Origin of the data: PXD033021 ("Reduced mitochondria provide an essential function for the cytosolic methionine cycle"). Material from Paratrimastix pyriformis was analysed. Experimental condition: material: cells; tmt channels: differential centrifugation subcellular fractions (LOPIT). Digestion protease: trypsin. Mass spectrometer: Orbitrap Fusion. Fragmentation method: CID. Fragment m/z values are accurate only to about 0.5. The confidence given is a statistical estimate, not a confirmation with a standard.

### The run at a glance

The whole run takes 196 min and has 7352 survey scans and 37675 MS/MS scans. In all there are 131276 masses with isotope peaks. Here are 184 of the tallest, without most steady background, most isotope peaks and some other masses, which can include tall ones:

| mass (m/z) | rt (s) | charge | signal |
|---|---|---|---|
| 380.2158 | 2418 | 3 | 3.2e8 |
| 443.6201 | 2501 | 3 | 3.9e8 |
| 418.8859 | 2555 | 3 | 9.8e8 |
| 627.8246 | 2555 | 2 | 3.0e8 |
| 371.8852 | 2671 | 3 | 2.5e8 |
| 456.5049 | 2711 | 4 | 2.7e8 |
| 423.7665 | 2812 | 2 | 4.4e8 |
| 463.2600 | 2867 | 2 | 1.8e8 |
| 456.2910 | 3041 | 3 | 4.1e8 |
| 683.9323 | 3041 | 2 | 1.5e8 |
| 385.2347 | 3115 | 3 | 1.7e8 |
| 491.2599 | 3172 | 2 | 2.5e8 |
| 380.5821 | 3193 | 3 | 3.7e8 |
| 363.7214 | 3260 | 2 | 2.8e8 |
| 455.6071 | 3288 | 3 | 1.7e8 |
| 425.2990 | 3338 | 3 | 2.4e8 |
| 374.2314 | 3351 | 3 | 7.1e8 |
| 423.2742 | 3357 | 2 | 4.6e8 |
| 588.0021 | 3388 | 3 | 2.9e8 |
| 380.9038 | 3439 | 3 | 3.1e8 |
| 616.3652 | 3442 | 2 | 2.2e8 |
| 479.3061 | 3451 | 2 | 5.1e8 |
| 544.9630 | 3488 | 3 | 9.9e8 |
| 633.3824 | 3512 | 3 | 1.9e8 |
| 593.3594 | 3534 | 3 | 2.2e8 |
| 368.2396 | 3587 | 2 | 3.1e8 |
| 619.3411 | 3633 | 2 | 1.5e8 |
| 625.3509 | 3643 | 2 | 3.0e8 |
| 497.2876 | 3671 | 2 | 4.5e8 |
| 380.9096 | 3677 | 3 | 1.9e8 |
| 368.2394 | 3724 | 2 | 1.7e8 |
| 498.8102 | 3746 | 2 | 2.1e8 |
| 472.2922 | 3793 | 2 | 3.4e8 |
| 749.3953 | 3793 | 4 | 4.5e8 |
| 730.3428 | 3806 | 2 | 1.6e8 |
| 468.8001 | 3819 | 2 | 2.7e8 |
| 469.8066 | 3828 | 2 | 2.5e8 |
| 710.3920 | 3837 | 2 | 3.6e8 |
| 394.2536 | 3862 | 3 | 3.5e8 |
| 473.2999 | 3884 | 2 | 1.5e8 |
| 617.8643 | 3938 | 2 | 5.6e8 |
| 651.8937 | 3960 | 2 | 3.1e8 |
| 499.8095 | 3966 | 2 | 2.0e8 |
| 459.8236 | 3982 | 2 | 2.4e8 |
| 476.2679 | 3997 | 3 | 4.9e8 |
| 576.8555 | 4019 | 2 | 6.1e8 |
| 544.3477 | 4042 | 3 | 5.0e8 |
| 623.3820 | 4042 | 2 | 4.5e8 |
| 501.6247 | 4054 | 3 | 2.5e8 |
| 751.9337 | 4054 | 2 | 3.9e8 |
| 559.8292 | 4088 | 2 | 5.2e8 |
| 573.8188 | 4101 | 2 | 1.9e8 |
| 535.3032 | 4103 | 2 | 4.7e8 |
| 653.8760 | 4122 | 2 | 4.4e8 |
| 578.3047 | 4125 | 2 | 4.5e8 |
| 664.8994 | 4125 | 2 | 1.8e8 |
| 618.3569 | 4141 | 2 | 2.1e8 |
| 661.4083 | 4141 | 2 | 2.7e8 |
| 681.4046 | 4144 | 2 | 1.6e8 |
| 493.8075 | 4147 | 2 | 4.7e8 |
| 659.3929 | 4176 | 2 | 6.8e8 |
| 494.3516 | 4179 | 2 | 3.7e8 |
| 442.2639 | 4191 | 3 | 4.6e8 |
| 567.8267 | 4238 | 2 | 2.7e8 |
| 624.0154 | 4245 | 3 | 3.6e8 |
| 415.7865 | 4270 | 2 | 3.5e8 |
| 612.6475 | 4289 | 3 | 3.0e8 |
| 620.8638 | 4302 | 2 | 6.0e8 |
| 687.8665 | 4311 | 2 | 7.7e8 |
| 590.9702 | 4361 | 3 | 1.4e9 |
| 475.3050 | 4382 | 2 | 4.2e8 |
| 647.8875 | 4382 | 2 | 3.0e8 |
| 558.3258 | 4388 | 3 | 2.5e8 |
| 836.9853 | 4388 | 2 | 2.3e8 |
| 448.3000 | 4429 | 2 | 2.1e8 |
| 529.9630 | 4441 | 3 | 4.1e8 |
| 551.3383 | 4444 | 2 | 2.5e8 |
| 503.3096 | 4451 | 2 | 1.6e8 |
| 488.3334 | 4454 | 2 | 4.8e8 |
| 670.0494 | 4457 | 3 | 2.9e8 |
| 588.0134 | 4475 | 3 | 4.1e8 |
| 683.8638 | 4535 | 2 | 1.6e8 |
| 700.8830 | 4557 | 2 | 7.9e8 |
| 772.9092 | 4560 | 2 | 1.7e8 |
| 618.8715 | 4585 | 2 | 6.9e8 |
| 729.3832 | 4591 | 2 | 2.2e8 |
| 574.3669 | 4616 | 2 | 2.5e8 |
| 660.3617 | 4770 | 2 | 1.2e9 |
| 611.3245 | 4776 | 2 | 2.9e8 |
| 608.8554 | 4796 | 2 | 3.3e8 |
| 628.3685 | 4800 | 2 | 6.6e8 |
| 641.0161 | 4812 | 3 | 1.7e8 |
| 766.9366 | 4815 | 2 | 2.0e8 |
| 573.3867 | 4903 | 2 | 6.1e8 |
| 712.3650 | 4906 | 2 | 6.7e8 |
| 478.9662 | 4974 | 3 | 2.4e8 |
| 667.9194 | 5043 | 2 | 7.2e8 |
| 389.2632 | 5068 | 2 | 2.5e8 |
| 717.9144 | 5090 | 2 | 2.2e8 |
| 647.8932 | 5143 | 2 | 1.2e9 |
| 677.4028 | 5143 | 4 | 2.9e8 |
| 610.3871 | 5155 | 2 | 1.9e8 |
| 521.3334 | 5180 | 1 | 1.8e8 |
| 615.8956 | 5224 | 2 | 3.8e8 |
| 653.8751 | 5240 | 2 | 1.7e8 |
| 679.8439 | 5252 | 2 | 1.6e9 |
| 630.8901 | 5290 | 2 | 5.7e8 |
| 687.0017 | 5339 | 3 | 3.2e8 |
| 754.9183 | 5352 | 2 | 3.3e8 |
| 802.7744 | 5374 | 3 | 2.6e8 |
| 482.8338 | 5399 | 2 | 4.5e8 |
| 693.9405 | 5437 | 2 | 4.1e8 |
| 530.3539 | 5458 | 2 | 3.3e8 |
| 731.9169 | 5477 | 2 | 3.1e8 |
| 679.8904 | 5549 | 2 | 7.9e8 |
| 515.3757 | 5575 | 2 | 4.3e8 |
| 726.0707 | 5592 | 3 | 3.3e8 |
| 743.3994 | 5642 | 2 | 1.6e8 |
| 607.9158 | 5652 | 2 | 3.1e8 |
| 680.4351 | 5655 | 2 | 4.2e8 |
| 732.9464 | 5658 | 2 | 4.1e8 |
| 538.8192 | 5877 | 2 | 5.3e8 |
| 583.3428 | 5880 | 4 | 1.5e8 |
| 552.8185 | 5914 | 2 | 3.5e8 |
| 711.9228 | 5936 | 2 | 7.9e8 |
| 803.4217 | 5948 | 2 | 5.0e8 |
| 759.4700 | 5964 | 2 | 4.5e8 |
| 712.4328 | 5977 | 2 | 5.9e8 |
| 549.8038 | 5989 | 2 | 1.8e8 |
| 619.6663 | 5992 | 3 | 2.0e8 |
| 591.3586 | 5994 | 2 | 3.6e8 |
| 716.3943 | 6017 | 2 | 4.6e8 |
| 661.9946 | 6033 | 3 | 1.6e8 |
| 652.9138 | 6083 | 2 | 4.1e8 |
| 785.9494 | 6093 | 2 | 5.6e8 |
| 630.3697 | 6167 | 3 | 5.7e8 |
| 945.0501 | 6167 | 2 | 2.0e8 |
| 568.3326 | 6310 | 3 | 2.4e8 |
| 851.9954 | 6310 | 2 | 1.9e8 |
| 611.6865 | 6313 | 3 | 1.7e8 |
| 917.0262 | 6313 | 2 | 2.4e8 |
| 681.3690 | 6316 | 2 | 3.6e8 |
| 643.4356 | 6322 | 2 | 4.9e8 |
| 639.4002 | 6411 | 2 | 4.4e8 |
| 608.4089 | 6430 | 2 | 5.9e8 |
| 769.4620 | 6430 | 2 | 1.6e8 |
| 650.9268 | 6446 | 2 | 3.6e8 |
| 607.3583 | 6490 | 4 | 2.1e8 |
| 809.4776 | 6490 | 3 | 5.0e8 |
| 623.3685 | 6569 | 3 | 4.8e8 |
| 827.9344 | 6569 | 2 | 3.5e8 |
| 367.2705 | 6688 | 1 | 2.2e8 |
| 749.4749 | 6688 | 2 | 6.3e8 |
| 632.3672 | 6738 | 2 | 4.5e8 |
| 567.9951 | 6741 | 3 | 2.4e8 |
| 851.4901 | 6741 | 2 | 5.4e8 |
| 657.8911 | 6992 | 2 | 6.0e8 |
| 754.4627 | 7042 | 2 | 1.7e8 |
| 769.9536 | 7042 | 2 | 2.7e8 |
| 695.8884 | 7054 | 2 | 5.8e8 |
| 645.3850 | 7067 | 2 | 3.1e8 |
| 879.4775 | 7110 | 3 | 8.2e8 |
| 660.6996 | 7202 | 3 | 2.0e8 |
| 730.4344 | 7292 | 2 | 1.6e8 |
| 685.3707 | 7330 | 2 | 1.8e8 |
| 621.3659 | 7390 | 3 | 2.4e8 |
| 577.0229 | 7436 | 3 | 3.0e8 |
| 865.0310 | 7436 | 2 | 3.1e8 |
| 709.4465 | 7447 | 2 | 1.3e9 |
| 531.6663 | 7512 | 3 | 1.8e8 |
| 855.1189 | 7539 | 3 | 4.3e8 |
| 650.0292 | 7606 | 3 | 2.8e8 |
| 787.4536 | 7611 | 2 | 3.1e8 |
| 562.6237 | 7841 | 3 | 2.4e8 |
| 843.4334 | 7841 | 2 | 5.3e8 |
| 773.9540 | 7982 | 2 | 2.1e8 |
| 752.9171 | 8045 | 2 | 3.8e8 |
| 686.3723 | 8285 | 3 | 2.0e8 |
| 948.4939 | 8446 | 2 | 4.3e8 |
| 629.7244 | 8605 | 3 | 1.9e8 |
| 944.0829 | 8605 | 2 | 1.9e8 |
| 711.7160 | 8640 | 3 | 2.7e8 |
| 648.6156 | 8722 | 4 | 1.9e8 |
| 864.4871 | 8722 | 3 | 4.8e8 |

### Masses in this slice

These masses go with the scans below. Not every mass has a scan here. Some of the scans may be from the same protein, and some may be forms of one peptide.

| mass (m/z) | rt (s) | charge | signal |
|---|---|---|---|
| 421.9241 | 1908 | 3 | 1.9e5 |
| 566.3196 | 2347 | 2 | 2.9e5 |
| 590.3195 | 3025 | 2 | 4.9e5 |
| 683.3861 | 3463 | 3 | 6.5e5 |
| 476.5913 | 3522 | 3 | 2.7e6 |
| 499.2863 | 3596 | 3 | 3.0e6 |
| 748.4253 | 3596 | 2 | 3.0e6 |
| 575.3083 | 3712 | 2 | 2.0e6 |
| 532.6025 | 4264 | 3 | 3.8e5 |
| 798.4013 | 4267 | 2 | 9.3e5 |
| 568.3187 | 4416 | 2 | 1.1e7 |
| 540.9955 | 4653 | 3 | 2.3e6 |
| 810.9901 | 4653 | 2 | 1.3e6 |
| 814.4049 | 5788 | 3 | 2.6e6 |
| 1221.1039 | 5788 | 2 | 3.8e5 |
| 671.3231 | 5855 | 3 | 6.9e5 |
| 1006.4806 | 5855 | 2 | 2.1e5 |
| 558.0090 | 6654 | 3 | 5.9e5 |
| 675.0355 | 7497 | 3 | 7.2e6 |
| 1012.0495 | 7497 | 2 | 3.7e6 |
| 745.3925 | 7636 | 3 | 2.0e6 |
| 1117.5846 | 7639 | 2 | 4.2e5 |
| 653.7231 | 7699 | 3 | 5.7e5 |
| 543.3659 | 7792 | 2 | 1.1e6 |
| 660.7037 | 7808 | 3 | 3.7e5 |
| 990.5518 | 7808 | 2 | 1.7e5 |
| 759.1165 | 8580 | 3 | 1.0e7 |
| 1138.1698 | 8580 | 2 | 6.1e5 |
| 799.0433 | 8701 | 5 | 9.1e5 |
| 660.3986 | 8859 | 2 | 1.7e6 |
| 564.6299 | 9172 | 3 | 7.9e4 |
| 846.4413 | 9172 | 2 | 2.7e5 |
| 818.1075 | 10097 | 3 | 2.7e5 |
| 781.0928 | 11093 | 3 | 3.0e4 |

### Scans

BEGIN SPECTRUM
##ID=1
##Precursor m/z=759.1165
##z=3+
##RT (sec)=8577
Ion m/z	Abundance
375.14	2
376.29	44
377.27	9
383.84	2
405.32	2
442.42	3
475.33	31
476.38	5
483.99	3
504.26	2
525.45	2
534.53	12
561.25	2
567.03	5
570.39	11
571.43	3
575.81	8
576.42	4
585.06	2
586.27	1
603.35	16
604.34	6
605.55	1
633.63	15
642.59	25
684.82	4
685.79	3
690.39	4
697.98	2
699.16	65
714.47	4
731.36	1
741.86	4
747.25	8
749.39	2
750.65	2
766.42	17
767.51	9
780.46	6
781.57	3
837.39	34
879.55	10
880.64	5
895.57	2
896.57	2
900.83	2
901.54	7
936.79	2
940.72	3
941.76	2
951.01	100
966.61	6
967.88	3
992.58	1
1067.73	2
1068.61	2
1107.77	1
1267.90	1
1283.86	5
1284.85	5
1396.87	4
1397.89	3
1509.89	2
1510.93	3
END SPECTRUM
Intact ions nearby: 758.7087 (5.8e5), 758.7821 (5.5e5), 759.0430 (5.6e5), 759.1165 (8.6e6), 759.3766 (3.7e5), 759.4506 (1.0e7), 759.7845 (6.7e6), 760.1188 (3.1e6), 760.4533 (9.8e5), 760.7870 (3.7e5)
Proposed sequence: [TMT6plex]-VIQPIDATTDIIYQVK[TMT6plex] (99%)
Ion assignments: y1 376.29, y1+i 377.27, b2 442.42, y2 475.33, y2+i 476.38, b8^2 534.53, b3 570.39, b3+i 571.43, b9-18^2 575.81, b9^2 585.06, y3 603.35, y3+i 604.34, b10-18^2 633.63, b10^2 642.59, b11^2 699.16, y4-17 749.39, y4 766.42, y4+i 767.51, b5 780.46, b5+i 781.57, b13^2 837.39, y5 879.55, y5+i 880.64, b6 895.57, b15^2 951.01, b7 966.61, b8 1067.73, b11 1396.87, b11+i 1397.89, b12 1509.89

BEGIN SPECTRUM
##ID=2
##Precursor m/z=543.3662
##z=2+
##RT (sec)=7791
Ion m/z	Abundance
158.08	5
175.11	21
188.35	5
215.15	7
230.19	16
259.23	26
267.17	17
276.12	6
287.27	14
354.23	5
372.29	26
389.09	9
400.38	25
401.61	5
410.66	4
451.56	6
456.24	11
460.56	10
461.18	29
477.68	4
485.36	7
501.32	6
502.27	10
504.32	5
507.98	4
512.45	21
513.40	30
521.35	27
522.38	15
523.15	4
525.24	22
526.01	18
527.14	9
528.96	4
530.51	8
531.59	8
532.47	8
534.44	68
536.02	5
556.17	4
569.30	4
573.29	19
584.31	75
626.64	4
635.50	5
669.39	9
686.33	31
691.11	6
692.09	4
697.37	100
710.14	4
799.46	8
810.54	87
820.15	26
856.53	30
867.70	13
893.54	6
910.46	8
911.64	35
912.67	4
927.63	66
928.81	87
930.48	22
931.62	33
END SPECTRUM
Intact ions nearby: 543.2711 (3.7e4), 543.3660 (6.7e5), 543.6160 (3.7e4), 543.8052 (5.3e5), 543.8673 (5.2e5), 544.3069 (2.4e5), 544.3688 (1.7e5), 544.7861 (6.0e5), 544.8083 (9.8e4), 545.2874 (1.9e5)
Proposed sequence: [TMT6plex]-GLLALLTR (99%)
Ion assignments: y1-17 158.08, y1 175.11, a1 259.23, y2 276.12, b1 287.27, a2 372.29, y3 389.09, b2 or y7^2 400.38, y4 502.27, b3 513.40, parent-18^2 534.44, y5 573.29, b4 584.31, y6-17 or a5 669.39, y6 686.33, b5 697.37, y7 799.46, b6 810.54, b7-18 893.54, b7 911.64, b7+i 912.67

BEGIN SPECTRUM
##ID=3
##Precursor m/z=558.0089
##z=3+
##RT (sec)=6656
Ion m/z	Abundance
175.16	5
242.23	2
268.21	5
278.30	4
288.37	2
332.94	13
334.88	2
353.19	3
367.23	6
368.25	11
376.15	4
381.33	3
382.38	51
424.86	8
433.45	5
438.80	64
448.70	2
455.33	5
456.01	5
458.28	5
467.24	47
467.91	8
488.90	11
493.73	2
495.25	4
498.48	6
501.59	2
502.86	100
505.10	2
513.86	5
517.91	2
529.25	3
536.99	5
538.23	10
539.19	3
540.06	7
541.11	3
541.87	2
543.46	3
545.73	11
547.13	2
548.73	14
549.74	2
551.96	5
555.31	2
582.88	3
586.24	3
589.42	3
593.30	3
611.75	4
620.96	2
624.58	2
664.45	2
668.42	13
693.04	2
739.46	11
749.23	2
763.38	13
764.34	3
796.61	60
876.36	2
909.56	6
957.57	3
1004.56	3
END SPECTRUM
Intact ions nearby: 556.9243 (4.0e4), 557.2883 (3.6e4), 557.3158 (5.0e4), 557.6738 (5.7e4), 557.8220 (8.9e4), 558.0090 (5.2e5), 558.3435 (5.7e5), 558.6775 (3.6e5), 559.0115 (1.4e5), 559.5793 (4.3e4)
Proposed sequence: [TMT6plex]-HPEAVLGALPAVLR (99%)
Ion assignments: y1 175.16, b4^2 332.94, b1 367.23, b5^2 382.38, b6^2 438.80, y9^2 455.33, y4 458.28, b7^2 467.24, b8^2 502.86, y5-17 538.23, y5-17+i 539.19, y5 555.31, b3 593.30, y6 668.42, y7 739.46, b5 763.38, b5+i 764.34, y8 796.61, y9 909.56, b8 1004.56

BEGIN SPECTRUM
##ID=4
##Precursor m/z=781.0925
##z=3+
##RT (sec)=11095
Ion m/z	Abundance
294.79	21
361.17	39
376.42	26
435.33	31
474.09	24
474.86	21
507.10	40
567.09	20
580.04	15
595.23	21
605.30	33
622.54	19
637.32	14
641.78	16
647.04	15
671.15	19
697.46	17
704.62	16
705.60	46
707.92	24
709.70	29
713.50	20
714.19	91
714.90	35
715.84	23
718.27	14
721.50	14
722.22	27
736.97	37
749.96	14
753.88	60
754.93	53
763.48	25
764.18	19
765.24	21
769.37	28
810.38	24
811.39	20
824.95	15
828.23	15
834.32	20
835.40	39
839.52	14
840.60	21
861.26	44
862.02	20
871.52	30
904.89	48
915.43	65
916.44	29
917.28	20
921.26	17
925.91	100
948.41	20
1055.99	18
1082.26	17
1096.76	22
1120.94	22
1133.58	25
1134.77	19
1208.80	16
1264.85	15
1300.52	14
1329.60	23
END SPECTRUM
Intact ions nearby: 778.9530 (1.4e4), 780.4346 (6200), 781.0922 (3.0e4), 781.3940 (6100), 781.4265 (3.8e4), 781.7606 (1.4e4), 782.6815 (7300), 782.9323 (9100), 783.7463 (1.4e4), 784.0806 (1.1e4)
Proposed sequence: [TMT6plex]-LLGGDDDPPVGQLLTFLEGR (90%)
Ion assignments: y3 361.17, y4 474.09, b10^2 605.30, b12^2 697.46, y13^2 714.19, y6 722.22, b13^2 753.88, b14^2 810.38, y7 835.40, b15^2 861.26, b7 915.43, b7+i 916.44, y8 948.41, b18^2 1055.99, y10 1133.58, y10+i 1134.77, y12 1329.60

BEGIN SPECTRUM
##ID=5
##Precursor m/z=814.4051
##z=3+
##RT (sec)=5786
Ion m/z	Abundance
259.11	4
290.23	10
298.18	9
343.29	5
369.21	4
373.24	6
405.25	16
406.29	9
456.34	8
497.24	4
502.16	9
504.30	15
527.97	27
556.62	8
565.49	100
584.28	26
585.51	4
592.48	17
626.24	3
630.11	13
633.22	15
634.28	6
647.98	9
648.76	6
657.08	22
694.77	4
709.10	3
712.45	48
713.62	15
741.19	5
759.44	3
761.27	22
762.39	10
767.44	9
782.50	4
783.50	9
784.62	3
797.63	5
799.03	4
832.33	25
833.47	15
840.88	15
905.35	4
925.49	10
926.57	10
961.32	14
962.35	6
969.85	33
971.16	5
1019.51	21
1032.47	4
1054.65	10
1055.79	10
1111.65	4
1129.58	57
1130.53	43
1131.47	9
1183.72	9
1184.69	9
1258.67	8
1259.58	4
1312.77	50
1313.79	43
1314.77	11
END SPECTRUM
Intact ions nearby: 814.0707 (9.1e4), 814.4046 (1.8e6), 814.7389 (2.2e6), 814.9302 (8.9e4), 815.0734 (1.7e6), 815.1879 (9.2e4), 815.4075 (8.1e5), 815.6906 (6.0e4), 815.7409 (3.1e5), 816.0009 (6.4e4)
Proposed sequence: [TMT6plex]-ILQQVNEEEPAEAQEVDDR (99%)
Ion assignments: y2 290.23, b1 343.29, y3 405.25, b2 456.34, y4 504.30, b7^2 527.97, y10^2 565.49, b3 584.28, b8^2 592.48, y11^2 630.11, y5 633.22, y5+i 634.28, b9-18^2 647.98, b9^2 657.08, b4 712.45, b4+i 713.62, b11^2 741.19, y6 761.27, y6+i 762.39, a5 783.50, y7 832.33, y7+i 833.47, b13^2 840.88, b6 925.49, y8 961.32, y8+i 962.35, b15^2 969.85, b16^2 1019.51, y9 1032.47, b7 1054.65, y10 1129.58, y10+i 1130.53, b8 1183.72, b8+i 1184.69, y11 1258.67, y11+i 1259.58, b9 1312.77, b9+i 1313.79

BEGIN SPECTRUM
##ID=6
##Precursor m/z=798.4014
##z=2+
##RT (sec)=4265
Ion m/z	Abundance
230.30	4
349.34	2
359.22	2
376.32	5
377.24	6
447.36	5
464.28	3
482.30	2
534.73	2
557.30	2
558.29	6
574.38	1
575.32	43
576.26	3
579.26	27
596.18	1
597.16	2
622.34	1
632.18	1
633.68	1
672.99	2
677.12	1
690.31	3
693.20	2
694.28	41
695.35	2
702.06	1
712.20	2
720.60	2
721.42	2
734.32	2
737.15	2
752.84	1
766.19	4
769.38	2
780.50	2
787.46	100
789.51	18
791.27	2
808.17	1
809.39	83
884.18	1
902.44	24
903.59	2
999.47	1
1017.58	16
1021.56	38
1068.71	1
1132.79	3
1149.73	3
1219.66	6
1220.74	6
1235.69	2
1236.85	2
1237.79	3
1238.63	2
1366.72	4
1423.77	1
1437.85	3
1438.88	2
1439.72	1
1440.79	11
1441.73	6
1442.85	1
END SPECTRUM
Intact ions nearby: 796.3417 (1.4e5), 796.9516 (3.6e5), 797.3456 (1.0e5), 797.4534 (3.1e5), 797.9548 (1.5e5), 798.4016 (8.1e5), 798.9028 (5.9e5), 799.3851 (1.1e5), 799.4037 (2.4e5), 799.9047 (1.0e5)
Proposed sequence: [TMT6plex]-FSDDDPDQAK[TMT6plex] (99%)
Ion assignments: y1 376.32, b1 377.24, y2 447.36, b2 464.28, y3-18 557.30, y3 575.32, y3+i 576.26, b3 579.26, y4 690.31, b4 694.28, b4+i 695.35, y5-18 769.38, y5 787.46, parent-18^2 789.51, b5 809.39, y6 902.44, y6+i 903.59, y7 1017.58, b7 1021.56, b8 1149.73, y9 1219.66, b9 1220.74

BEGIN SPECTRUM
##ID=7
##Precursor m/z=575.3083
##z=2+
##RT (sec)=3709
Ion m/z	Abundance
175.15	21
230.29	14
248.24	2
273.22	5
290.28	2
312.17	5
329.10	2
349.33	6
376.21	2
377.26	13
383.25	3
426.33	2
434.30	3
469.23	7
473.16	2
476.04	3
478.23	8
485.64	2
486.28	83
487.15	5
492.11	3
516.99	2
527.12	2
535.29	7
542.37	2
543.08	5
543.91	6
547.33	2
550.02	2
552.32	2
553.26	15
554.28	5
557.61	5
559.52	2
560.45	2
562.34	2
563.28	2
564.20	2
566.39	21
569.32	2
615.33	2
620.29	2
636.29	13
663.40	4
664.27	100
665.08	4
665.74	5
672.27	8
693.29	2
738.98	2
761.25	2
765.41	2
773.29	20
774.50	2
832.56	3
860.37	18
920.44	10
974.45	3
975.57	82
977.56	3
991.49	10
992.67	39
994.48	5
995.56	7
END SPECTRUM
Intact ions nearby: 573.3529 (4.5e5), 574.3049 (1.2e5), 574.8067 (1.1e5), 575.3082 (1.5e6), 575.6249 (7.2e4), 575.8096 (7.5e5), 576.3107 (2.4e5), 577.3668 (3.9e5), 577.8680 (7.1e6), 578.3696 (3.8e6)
Proposed sequence: [TMT6plex]-FTGEPVDR (99%)
Ion assignments: y1 175.15, y2-17 273.22, a1 349.33, b1 377.26, y4-17 469.23, b2 478.23, y4 486.28, y4+i 487.15, b3 535.29, parent-18^2 566.39, a4 636.29, b4 664.27, b4+i 665.08, y6 672.27, y7 773.29, b6 860.37, b7 975.57

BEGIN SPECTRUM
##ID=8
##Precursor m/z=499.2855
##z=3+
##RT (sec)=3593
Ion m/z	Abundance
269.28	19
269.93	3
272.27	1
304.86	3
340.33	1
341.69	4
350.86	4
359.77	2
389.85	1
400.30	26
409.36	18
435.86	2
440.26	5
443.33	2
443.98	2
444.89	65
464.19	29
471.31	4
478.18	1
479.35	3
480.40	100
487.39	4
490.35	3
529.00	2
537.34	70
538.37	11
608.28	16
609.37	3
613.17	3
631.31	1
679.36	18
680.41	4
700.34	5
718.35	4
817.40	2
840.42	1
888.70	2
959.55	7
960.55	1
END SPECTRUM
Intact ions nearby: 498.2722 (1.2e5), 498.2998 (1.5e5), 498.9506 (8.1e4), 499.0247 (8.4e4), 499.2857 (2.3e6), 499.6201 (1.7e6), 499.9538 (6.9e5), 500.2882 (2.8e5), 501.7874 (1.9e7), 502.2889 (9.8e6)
Proposed sequence: [TMT6plex]-AAASTSVAAPPAPR (99%)
Ion assignments: y5^2 269.28, y6^2 304.86, b7-18^2 400.30, b7^2 409.36, b8-18^2 435.86, y4 440.26, b3 443.33, b8^2 444.89, b9-18^2 471.31, b9^2 480.40, y5 537.34, y5+i 538.37, y6 608.28, y6+i 609.37, b5 631.31, y7 679.36, y7+i 680.41, b6-18 700.34, b6 718.35, b9 959.55, b9+i 960.55

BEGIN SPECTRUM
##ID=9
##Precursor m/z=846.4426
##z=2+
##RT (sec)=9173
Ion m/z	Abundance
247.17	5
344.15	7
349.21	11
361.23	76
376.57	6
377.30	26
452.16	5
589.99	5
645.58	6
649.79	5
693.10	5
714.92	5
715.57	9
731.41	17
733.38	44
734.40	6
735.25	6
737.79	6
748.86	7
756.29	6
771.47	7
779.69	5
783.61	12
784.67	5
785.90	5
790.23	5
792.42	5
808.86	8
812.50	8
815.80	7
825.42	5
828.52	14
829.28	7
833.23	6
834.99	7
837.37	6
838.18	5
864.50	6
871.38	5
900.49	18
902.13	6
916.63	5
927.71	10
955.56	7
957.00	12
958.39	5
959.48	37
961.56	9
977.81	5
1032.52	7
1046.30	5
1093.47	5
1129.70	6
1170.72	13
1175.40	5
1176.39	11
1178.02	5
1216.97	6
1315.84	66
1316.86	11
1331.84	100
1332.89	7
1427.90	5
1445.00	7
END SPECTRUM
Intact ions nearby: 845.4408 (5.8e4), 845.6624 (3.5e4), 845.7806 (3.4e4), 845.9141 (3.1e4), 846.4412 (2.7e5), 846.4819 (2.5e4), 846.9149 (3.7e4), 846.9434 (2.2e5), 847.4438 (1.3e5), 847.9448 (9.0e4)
Proposed sequence: [TMT6plex]-FPWALDVASDWR (99%)
Ion assignments: y2-17 344.15, a1 349.21, y2 361.23, b1 377.30, b4 731.41, y6 733.38, y6+i 734.40, b6 959.48, y8 961.56, y9 1032.52, b8 1129.70, y11 1315.84, y11+i 1316.86, b10 1331.84, b10+i 1332.89

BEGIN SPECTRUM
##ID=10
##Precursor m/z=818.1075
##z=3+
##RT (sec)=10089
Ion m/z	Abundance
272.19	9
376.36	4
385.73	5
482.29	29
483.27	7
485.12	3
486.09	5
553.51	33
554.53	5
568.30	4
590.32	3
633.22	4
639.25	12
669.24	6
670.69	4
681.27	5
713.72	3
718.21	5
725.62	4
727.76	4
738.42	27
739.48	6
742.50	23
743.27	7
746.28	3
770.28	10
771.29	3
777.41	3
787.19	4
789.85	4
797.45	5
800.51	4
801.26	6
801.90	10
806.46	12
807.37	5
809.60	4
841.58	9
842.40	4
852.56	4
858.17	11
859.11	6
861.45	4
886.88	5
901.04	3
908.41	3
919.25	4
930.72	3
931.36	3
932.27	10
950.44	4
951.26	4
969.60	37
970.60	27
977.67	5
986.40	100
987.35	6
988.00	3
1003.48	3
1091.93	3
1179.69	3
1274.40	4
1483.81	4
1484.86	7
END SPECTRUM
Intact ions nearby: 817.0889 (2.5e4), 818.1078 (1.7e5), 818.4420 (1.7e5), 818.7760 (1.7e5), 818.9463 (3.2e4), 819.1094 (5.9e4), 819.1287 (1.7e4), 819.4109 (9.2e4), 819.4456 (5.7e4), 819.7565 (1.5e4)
Proposed sequence: [TMT6plex]-GPLAAMAQPLC[Carbamidomethyl]DFLGQAPLPR (99%)
Ion assignments: y2 272.19, y4 482.29, y4+i 483.27, y5 553.51, y5+i 554.53, b4 568.30, b10^2 590.32, b5 639.25, y6 681.27, y7 738.42, y7+i 739.48, y13^2 or a6 742.50, b6 770.28, b6+i 771.29, b13^2 801.90, y14^2 806.46, b7 841.58, b7+i 842.40, b14^2 858.17, b16^2 950.44, b8 969.60, b8+i 970.60, b17^2 986.40, b10 1179.69, y13 1483.81

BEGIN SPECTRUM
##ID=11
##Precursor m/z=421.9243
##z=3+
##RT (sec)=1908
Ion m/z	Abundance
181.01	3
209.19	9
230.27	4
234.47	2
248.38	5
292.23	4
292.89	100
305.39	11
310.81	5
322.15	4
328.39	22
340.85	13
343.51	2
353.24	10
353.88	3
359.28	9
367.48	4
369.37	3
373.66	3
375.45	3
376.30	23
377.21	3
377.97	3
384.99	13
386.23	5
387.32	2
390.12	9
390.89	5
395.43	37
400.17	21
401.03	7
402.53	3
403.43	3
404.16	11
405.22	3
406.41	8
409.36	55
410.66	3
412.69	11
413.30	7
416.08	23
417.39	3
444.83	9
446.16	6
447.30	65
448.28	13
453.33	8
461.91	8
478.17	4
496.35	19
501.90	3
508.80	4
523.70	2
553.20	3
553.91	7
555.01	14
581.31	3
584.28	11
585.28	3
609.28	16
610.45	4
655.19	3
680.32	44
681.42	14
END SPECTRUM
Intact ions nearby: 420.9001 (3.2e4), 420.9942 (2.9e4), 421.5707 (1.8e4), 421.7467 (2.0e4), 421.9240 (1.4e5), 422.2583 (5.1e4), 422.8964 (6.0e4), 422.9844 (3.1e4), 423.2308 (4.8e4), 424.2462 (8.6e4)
Proposed sequence: [TMT6plex]-EHLAHAK[TMT6plex] (99%)
Ion assignments: y3^2 292.89, b3^2 305.39, y4^2 328.39, b4^2 340.85, b1 or y1-17 359.28, y1 376.30, y1+i 377.21, y5^2 384.99, b5-18^2 400.17, b5^2 409.36, parent-18^3 416.08, b6^2 444.83, y2 447.30, y2+i 448.28, b2 496.35, a3 581.31, y3 584.28, y3+i 585.28, b3 609.28, b3+i 610.45, b4 680.32, b4+i 681.42

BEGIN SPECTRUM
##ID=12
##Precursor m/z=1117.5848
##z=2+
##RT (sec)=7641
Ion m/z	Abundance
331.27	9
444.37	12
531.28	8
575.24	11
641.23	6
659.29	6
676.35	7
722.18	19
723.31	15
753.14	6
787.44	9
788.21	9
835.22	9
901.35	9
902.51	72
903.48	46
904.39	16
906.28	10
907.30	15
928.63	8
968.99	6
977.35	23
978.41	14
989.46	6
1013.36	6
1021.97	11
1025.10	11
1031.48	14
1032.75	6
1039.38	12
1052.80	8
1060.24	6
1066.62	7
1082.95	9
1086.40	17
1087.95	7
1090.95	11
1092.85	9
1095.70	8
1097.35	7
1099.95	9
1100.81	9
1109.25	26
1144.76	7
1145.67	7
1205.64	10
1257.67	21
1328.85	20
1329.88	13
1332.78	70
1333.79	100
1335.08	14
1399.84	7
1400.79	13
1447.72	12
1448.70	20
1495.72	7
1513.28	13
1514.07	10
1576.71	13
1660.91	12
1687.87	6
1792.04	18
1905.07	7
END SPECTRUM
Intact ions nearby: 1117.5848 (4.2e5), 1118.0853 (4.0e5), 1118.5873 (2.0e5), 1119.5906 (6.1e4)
Proposed sequence: [TMT6plex]-TLSQQDGANIAAIFAAEER (99%)
Ion assignments: b1 331.27, b2 444.37, b3 531.28, y5 575.24, b4-18 641.23, b4 659.29, y6 722.18, b5 787.44, y7 835.22, b6 902.51, b6+i 903.48, y8 906.28, y9 977.35, y9+i 978.41, b8-17 1013.36, b9 1144.76, b10 1257.67, b11 1328.85, b11+i 1329.88, y13 1332.78, b12 1399.84, y14 1447.72, b13-17 1495.72

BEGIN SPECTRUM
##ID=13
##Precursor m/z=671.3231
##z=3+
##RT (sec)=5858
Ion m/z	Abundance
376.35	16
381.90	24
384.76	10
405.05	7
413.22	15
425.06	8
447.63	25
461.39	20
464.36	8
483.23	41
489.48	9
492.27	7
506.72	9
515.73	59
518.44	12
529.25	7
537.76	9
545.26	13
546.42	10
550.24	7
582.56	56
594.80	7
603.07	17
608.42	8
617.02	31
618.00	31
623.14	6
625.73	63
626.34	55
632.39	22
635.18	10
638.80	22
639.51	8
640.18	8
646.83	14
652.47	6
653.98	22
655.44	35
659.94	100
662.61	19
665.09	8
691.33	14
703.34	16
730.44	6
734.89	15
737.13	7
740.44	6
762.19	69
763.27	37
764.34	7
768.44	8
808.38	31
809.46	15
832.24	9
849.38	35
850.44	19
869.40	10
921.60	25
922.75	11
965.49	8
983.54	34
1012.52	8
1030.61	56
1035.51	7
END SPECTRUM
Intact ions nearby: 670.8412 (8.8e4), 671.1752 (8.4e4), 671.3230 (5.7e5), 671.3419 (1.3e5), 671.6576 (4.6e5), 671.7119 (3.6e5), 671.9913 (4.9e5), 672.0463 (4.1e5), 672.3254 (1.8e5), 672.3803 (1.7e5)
Proposed sequence: [TMT6plex]-C[Carbamidomethyl]LSFALNQSPDNC[Carbamidomethyl]TR (99%)
Ion assignments: y6^2 381.90, y7^2 425.06, y8^2 489.48, b7^2 518.44, y4 550.24, b8^2 582.56, y10^2 603.07, b9-18^2 617.02, b9^2 625.73, y6 762.19, y6+i 763.27, b5 808.38, b5+i 809.46, y7 849.38, y7+i 850.44, b6 921.60, b6+i 922.75, b7 1035.51

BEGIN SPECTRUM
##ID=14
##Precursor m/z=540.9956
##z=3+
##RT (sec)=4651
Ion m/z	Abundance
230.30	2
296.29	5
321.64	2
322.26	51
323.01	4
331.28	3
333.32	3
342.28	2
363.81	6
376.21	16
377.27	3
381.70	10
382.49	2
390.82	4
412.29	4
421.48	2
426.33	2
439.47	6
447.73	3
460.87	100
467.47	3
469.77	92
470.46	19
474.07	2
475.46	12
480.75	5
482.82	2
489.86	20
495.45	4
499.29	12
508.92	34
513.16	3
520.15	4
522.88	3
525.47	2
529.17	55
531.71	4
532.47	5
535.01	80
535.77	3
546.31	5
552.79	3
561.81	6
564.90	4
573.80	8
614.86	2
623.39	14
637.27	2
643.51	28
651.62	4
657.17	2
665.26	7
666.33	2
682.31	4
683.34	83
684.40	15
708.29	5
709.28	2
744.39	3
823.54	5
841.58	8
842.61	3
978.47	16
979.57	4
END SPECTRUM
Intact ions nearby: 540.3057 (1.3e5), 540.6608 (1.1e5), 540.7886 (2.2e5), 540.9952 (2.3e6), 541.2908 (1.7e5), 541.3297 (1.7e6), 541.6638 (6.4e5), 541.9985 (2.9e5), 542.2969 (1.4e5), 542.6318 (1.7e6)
Proposed sequence: [TMT6plex]-TPAPSPPTPAVK[TMT6plex] (99%)
Ion assignments: y4^2 322.26, b1 331.28, y1 376.21, y1+i 377.27, b6-18^2 381.70, b6^2 390.82, y7-18^2 460.87, y7^2 469.77, y2 475.46, b8^2 489.86, b3 499.29, b9-18^2 529.17, parent-18^3 535.01, y3 546.31, y9^2 561.81, b10^2 573.80, b11^2 623.39, y4 643.51, b5 683.34, b5+i 684.40, y5 744.39, y6 841.58, y6+i 842.61, b8 978.47, b8+i 979.57

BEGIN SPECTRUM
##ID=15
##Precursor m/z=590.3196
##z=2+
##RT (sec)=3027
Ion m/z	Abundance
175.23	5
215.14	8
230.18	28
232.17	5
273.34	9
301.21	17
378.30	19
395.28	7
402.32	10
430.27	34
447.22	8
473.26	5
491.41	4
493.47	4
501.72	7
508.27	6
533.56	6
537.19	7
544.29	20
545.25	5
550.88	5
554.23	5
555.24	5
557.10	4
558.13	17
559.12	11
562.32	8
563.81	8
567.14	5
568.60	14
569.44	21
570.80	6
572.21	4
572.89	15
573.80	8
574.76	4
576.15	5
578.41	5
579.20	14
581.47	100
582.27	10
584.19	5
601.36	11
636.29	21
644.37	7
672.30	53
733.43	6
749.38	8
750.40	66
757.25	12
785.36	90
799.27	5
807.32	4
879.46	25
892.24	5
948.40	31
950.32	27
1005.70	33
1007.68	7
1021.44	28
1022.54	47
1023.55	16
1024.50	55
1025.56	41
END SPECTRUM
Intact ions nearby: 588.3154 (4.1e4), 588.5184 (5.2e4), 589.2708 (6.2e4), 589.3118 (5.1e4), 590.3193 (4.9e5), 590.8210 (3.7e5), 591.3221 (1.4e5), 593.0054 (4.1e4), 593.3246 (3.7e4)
Proposed sequence: [TMT6plex]-AENGALYGR (99%)
Ion assignments: y1 175.23, y2-17 215.14, y2 232.17, a1 273.34, b1 301.21, y3 395.28, a2 402.32, b2 430.27, y4 508.27, b3 544.29, b3+i 545.25, y5-17 562.32, y5 579.20, parent-18^2 581.47, b4-17 584.19, b4 601.36, y6 636.29, a5 644.37, b5 672.30, y7-17 733.43, y7 750.40, b6 785.36, y8 879.46, b7 948.40, b8 1005.70

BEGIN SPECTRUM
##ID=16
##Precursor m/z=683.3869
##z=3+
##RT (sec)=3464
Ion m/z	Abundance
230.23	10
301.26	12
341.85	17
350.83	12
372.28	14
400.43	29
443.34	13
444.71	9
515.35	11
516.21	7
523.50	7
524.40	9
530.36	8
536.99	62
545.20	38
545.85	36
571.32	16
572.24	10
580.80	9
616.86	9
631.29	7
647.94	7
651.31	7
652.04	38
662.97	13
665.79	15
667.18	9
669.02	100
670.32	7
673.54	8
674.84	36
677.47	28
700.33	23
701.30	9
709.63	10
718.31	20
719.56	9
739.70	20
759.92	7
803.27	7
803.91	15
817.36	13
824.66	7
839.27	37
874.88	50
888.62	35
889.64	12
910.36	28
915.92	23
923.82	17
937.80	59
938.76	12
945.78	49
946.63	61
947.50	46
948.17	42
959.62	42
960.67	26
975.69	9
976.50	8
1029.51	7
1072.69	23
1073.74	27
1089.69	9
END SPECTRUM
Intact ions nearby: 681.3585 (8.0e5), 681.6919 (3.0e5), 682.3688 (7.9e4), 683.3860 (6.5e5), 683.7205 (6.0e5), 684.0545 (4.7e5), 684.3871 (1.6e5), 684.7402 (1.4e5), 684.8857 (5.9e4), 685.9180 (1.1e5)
Relative to scan 8, the neutral mass is about 552.30 Da heavier. The peaks in common include scan 8's b3, b5, b6 and b9. Shifted by that mass, divided by the ion's charge: that scan's y5 to 1089.69 (y10 here), y5^2 to 545.20 (y10^2 here), y6^2 to 580.80 (y11^2 here).
Proposed sequence: [TMT6plex]-AAASTSVAAPPAPRPTPTR (99%)
Ion assignments: b1 301.26, b2 372.28, b3 443.34, b4 530.36, y10^2 545.20, y5 571.32, y11^2 580.80, b5 631.29, parent-18^3 677.47, y14^2 709.63, b6 718.31, b14^2 739.70, y15^2 759.92, y16^2 803.91, b7 817.36, y7 824.66, y17^2 839.27, y18^2 874.88, b8 888.62, b8+i 889.64, b18^2 937.80, b9 959.62, b9+i 960.67, y10 1089.69

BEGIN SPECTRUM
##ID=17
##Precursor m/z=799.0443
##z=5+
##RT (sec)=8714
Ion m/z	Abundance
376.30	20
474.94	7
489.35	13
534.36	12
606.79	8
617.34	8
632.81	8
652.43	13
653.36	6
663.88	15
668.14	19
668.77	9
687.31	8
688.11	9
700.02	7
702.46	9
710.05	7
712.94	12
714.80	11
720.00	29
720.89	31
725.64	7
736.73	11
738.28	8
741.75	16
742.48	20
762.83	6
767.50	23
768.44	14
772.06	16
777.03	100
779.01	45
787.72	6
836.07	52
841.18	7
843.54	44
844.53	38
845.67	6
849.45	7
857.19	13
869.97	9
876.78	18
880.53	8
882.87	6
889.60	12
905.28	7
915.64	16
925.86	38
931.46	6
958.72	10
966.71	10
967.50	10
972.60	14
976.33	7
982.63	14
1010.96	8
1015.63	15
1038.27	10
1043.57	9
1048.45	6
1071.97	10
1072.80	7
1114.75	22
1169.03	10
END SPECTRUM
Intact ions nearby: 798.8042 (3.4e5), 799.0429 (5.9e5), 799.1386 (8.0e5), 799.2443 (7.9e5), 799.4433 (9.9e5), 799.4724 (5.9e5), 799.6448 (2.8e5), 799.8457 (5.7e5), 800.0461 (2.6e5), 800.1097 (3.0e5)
Proposed sequence: [TMT6plex]-LSGGTGFVVATHDAGLHPILLNQHLGEFIDYLK[TMT6plex] (98%)
Ion assignments: y1 376.30, y2 489.35, a5 or b17^3 617.34, y3 652.43, y3+i 653.36, y9^2 663.88, b6 702.46, b13^2 736.73, y4 767.50, y4+i 768.44, b14^2 772.06, b23^3 843.54, b7 849.45, b16^2 857.19, y5 880.53, b17^2 925.86, y23^3 958.72, y14^2 966.71, y26^3 1048.45, y16^2 1071.97

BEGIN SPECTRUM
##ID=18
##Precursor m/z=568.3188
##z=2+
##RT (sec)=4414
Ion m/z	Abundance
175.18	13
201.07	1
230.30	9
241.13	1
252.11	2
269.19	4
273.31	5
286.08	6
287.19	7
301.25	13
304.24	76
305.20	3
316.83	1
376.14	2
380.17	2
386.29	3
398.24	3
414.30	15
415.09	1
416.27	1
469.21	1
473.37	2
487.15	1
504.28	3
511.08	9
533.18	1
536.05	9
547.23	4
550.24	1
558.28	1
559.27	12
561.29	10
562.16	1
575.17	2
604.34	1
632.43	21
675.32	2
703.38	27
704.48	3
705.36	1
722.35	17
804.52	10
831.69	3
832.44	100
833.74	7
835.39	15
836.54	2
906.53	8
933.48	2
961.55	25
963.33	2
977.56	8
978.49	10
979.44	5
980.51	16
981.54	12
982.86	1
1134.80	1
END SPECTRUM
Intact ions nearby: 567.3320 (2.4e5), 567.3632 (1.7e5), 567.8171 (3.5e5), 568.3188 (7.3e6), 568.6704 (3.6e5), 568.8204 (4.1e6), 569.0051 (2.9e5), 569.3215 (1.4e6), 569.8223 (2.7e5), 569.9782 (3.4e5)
Relative to scan 12, the neutral mass is about 1098.53 Da lighter. Recurring here: that scan's y5, y6 and y7. Moved by the same mass: scan 12's b12 to 301.25 (b1 here).
Proposed sequence: [TMT6plex]-AIFAAEER (99%)
Ion assignments: y1 175.18, a1 273.31, y2-18 286.08, y2-17 287.19, b1 301.25, y2 304.24, a2 386.29, b2 414.30, y4 504.28, parent-18^2 559.27, b3 561.29, b3+i 562.16, y5 575.17, b4 632.43, b5 703.38, y6 722.35, a6 804.52, b6 832.44, y7 835.39, y7+i 836.54, a7 933.48, b7 961.55

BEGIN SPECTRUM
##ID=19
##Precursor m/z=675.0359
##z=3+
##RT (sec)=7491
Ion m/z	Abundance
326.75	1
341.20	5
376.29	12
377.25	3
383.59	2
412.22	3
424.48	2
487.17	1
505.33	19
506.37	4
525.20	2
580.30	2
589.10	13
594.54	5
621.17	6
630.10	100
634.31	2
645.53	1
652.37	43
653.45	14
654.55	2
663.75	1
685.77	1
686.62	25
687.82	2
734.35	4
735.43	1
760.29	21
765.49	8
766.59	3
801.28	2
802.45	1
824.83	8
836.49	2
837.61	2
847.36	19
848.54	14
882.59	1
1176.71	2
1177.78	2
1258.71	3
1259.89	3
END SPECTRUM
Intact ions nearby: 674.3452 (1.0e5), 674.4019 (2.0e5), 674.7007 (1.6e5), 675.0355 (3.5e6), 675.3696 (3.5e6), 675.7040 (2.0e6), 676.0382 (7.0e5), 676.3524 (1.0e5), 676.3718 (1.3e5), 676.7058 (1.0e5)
Proposed sequence: [TMT6plex]-FDQNLPDQAIFEK[TMT6plex] (99%)
Ion assignments: y1 376.29, b1 377.25, y2 505.33, y2+i 506.37, y8^2 589.10, b8^2 594.54, b9^2 630.10, y3-18 634.31, y3 652.37, y3+i 653.45, b10^2 686.62, b4 734.35, b4+i 735.43, b11^2 760.29, y4 765.49, y5 836.49, b5 847.36, y8 1176.71, y8+i 1177.78, b9 1258.71

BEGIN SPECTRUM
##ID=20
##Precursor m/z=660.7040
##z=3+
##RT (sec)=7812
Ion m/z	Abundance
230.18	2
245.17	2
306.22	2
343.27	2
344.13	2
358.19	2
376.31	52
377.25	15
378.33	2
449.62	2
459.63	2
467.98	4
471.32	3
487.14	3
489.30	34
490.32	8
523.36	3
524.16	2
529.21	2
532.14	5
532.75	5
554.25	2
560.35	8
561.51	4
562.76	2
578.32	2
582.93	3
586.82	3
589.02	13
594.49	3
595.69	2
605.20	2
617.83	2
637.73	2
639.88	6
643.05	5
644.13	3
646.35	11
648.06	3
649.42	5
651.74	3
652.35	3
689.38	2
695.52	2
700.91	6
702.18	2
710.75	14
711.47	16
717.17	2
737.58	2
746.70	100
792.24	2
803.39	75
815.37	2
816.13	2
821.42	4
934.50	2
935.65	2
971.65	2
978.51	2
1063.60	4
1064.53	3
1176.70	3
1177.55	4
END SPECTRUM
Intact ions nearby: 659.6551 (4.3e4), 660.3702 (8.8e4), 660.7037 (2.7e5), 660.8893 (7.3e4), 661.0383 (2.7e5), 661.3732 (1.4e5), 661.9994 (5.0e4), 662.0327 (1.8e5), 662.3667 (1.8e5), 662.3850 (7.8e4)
Proposed sequence: [TMT6plex]-FVESELELDEAIK[TMT6plex] (99%)
Ion assignments: y1 376.31, b6^2 467.98, y2-18 471.32, y2 489.30, y2+i 490.32, b7-18^2 523.36, y3 560.35, b8^2 589.02, b9^2 646.35, y4 689.38, b10^2 710.75, b11^2 746.70, b12^2 or b5-18 803.39, b5 821.42, b6 934.50, b7 1063.60, b7+i 1064.53, b8 1176.70

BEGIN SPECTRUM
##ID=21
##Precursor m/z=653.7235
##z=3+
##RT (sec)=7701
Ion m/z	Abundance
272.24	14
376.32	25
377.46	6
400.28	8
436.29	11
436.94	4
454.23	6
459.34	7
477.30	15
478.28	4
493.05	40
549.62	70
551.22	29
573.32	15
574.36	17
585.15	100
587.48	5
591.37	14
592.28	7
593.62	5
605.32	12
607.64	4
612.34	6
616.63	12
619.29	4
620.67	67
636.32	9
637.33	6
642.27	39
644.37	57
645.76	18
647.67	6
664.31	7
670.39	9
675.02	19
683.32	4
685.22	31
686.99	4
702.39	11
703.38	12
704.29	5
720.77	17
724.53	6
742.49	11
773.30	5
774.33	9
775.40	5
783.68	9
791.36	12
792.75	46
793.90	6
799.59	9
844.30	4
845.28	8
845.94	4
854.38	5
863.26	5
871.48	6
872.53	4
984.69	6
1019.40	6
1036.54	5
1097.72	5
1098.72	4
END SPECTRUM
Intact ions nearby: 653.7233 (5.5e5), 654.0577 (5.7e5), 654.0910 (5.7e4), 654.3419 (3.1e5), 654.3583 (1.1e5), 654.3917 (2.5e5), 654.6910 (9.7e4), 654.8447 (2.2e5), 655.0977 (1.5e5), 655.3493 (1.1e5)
Proposed sequence: [TMT6plex]-ITEVQALIAAENTK[TMT6plex] (99%)
Ion assignments: y1 376.32, y1+i 377.46, b6^2 436.29, y2-18 459.34, y2 477.30, y2+i 478.28, b7^2 493.05, b8^2 549.62, b3 573.32, y3-17 574.36, b9^2 585.15, y3 591.37, y3+i 592.28, b10^2 620.67, y10^2 644.37, b11^2 685.22, y4-18 702.39, y4-17 703.38, y4-17+i 704.29, y5-17 774.33, y5-17+i 775.40, b13-18^2 783.68, y5 791.36, b13^2 792.75, b6 871.48, b6+i 872.53, b7 984.69, b8 1097.72, b8+i 1098.72

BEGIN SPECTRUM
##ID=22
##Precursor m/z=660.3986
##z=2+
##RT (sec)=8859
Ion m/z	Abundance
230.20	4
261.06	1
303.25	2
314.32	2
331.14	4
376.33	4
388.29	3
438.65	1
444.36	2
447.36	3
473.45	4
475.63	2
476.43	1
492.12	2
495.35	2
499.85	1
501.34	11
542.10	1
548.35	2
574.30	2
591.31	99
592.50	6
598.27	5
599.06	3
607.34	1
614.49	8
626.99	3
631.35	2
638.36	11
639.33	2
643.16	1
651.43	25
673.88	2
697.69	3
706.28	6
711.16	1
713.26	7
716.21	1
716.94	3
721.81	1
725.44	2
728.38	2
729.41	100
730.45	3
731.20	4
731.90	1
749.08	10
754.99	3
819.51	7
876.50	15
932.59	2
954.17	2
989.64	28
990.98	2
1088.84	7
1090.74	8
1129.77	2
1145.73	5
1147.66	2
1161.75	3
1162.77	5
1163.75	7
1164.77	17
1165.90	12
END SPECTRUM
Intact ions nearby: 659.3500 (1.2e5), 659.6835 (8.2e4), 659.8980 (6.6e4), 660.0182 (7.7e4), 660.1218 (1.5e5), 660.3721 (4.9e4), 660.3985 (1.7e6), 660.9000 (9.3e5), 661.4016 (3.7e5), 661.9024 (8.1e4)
Proposed sequence: [TMT6plex]-TGLLDFLVGR (99%)
Ion assignments: b2 388.29, y4 444.36, a3 473.45, b3 501.34, y5 591.31, y5+i 592.50, b4 614.49, parent-18^2 651.43, y6 706.28, b5 729.41, b5+i 730.45, y7 819.51, b6 876.50, y8 932.59, y9 or b7 989.64, b9 1145.73

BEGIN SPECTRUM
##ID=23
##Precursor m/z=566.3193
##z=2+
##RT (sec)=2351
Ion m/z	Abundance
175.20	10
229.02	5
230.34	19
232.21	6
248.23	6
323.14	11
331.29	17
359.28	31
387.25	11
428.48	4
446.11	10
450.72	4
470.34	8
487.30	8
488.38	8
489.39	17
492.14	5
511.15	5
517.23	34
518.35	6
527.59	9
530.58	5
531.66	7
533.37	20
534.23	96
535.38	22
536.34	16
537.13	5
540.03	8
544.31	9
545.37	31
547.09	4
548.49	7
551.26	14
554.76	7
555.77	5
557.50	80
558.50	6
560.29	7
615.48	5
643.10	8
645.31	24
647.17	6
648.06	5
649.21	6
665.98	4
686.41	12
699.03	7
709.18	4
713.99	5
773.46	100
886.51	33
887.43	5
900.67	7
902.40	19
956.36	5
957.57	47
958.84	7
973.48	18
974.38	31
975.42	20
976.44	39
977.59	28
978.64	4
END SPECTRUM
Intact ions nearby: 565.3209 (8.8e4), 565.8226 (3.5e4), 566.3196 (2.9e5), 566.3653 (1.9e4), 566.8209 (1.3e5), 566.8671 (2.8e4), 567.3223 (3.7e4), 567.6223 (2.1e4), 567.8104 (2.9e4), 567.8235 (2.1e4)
Proposed sequence: [TMT6plex]-ESAQQIAR (99%)
Ion assignments: y1 175.20, a1 331.29, y3 or b1 359.28, y7^2 387.25, y4-17 470.34, y4 487.30, a3 489.39, b3 517.23, b3+i 518.35, parent-18^2 557.50, y5 615.48, b4 645.31, y6 686.41, y7 773.46, b6 886.51, b6+i 887.43, b7 957.57

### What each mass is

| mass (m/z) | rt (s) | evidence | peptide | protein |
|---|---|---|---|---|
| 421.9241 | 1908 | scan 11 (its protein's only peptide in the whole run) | [TMT6plex]-EHLAHAK[TMT6plex] | RING-type E3 ubiquitin transferase (A0ABQ8UTV3) (rests on one peptide) |
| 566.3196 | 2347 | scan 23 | [TMT6plex]-ESAQQIAR | Uncharacterized protein (A0ABQ8UTL2) |
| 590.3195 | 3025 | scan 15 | [TMT6plex]-AENGALYGR | Profilin (A0ABQ8UHU8) |
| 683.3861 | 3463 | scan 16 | [TMT6plex]-AAASTSVAAPPAPRPTPTR | Uncharacterized protein (A0ABQ8UPT8) |
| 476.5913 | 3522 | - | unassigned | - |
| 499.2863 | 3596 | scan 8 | [TMT6plex]-AAASTSVAAPPAPR | Uncharacterized protein (A0ABQ8UPT8) |
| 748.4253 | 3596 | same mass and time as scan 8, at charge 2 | [TMT6plex]-AAASTSVAAPPAPR | Uncharacterized protein (A0ABQ8UPT8) |
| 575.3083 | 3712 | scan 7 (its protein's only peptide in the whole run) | [TMT6plex]-FTGEPVDR | Uncharacterized protein (A0ABQ8U372) (rests on one peptide) |
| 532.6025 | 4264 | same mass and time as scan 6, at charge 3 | [TMT6plex]-FSDDDPDQAK[TMT6plex] | ARM repeat superfamily protein (A0ABQ8UY07) |
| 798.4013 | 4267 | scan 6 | [TMT6plex]-FSDDDPDQAK[TMT6plex] | ARM repeat superfamily protein (A0ABQ8UY07) |
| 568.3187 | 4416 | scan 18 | [TMT6plex]-AIFAAEER | Profilin (A0ABQ8UHU8) |
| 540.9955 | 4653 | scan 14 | [TMT6plex]-TPAPSPPTPAVK[TMT6plex] | Uncharacterized protein (A0ABQ8UPT8) |
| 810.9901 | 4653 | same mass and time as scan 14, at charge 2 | [TMT6plex]-TPAPSPPTPAVK[TMT6plex] | Uncharacterized protein (A0ABQ8UPT8) |
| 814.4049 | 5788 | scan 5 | [TMT6plex]-ILQQVNEEEPAEAQEVDDR | ARM repeat superfamily protein (A0ABQ8UY07) |
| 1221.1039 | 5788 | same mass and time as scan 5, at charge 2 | [TMT6plex]-ILQQVNEEEPAEAQEVDDR | ARM repeat superfamily protein (A0ABQ8UY07) |
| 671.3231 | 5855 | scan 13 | [TMT6plex]-C[Carbamidomethyl]LSFALNQSPDNC[Carbamidomethyl]TR | ARM repeat superfamily protein (A0ABQ8UY07) |
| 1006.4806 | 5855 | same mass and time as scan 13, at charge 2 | [TMT6plex]-C[Carbamidomethyl]LSFALNQSPDNC[Carbamidomethyl]TR | ARM repeat superfamily protein (A0ABQ8UY07) |
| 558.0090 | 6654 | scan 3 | [TMT6plex]-HPEAVLGALPAVLR | Uncharacterized protein (A0ABQ8UP38) |
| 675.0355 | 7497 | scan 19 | [TMT6plex]-FDQNLPDQAIFEK[TMT6plex] | Uncharacterized protein (A0ABQ8UPT8) |
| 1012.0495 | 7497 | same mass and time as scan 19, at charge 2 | [TMT6plex]-FDQNLPDQAIFEK[TMT6plex] | Uncharacterized protein (A0ABQ8UPT8) |
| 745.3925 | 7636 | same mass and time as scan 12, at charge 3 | [TMT6plex]-TLSQQDGANIAAIFAAEER | Profilin (A0ABQ8UHU8) |
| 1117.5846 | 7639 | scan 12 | [TMT6plex]-TLSQQDGANIAAIFAAEER | Profilin (A0ABQ8UHU8) |
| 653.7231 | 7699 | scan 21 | [TMT6plex]-ITEVQALIAAENTK[TMT6plex] | Uncharacterized protein (A0ABQ8UTL2) |
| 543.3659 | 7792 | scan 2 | [TMT6plex]-GLLALLTR | Thermostable carboxypeptidase 1 (A0ABQ8UWN3) |
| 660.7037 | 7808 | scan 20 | [TMT6plex]-FVESELELDEAIK[TMT6plex] | ARM repeat superfamily protein (A0ABQ8UY07) |
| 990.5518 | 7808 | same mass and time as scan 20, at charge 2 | [TMT6plex]-FVESELELDEAIK[TMT6plex] | ARM repeat superfamily protein (A0ABQ8UY07) |
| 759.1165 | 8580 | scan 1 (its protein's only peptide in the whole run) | [TMT6plex]-VIQPIDATTDIIYQVK[TMT6plex] | START domain-containing protein (A0ABQ8UKN4) (rests on one peptide) |
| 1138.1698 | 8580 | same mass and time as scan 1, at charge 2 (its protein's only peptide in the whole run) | [TMT6plex]-VIQPIDATTDIIYQVK[TMT6plex] | START domain-containing protein (A0ABQ8UKN4) (rests on one peptide) |
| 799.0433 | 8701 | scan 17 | [TMT6plex]-LSGGTGFVVATHDAGLHPILLNQHLGEFIDYLK[TMT6plex] | Profilin (A0ABQ8UHU8) |
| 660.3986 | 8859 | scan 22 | [TMT6plex]-TGLLDFLVGR | ARM repeat superfamily protein (A0ABQ8UY07) |
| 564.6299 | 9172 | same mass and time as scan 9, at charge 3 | [TMT6plex]-FPWALDVASDWR | Uncharacterized protein (A0ABQ8UPT8) |
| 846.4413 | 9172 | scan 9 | [TMT6plex]-FPWALDVASDWR | Uncharacterized protein (A0ABQ8UPT8) |
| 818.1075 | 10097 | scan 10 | [TMT6plex]-GPLAAMAQPLC[Carbamidomethyl]DFLGQAPLPR | Uncharacterized protein (A0ABQ8UP38) |
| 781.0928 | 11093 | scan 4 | [TMT6plex]-LLGGDDDPPVGQLLTFLEGR | Thermostable carboxypeptidase 1 (A0ABQ8UWN3) |

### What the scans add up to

- Scans 2 and 4: 2 peptides of Thermostable carboxypeptidase 1 (PAPYR_1350, A0ABQ8UWN3). These scans cover residues 3389-3396 and 3957-3976 of its 5050 residues.
- Scans 3 and 10: 2 peptides of Uncharacterized protein (PAPYR_5674, A0ABQ8UP38). These scans cover residues 522-535 and 870-890 of its 1102 residues.
- Scans 5, 6, 13, 20 and 22: 5 peptides of ARM repeat superfamily protein (PAPYR_868, A0ABQ8UY07). These scans cover residues 90-108, 138-150, 230-239, 266-275 and 384-398 of its 589 residues.
- Scans 8, 9, 14, 16 and 19: 5 peptides of Uncharacterized protein (PAPYR_2206, A0ABQ8UPT8). These scans cover residues 5-29, 142-153 and 168-186 of its 196 residues.
- Scans 12, 15, 17 and 18: 4 peptides of Profilin (PAPYR_7063, A0ABQ8UHU8). These scans cover residues 36-54, 91-99 and 110-142 of its 146 residues.
- Scans 21 and 23: 2 peptides of Uncharacterized protein (PAPYR_1356, A0ABQ8UTL2). These scans cover residues 329-336 and 500-513 of its 546 residues.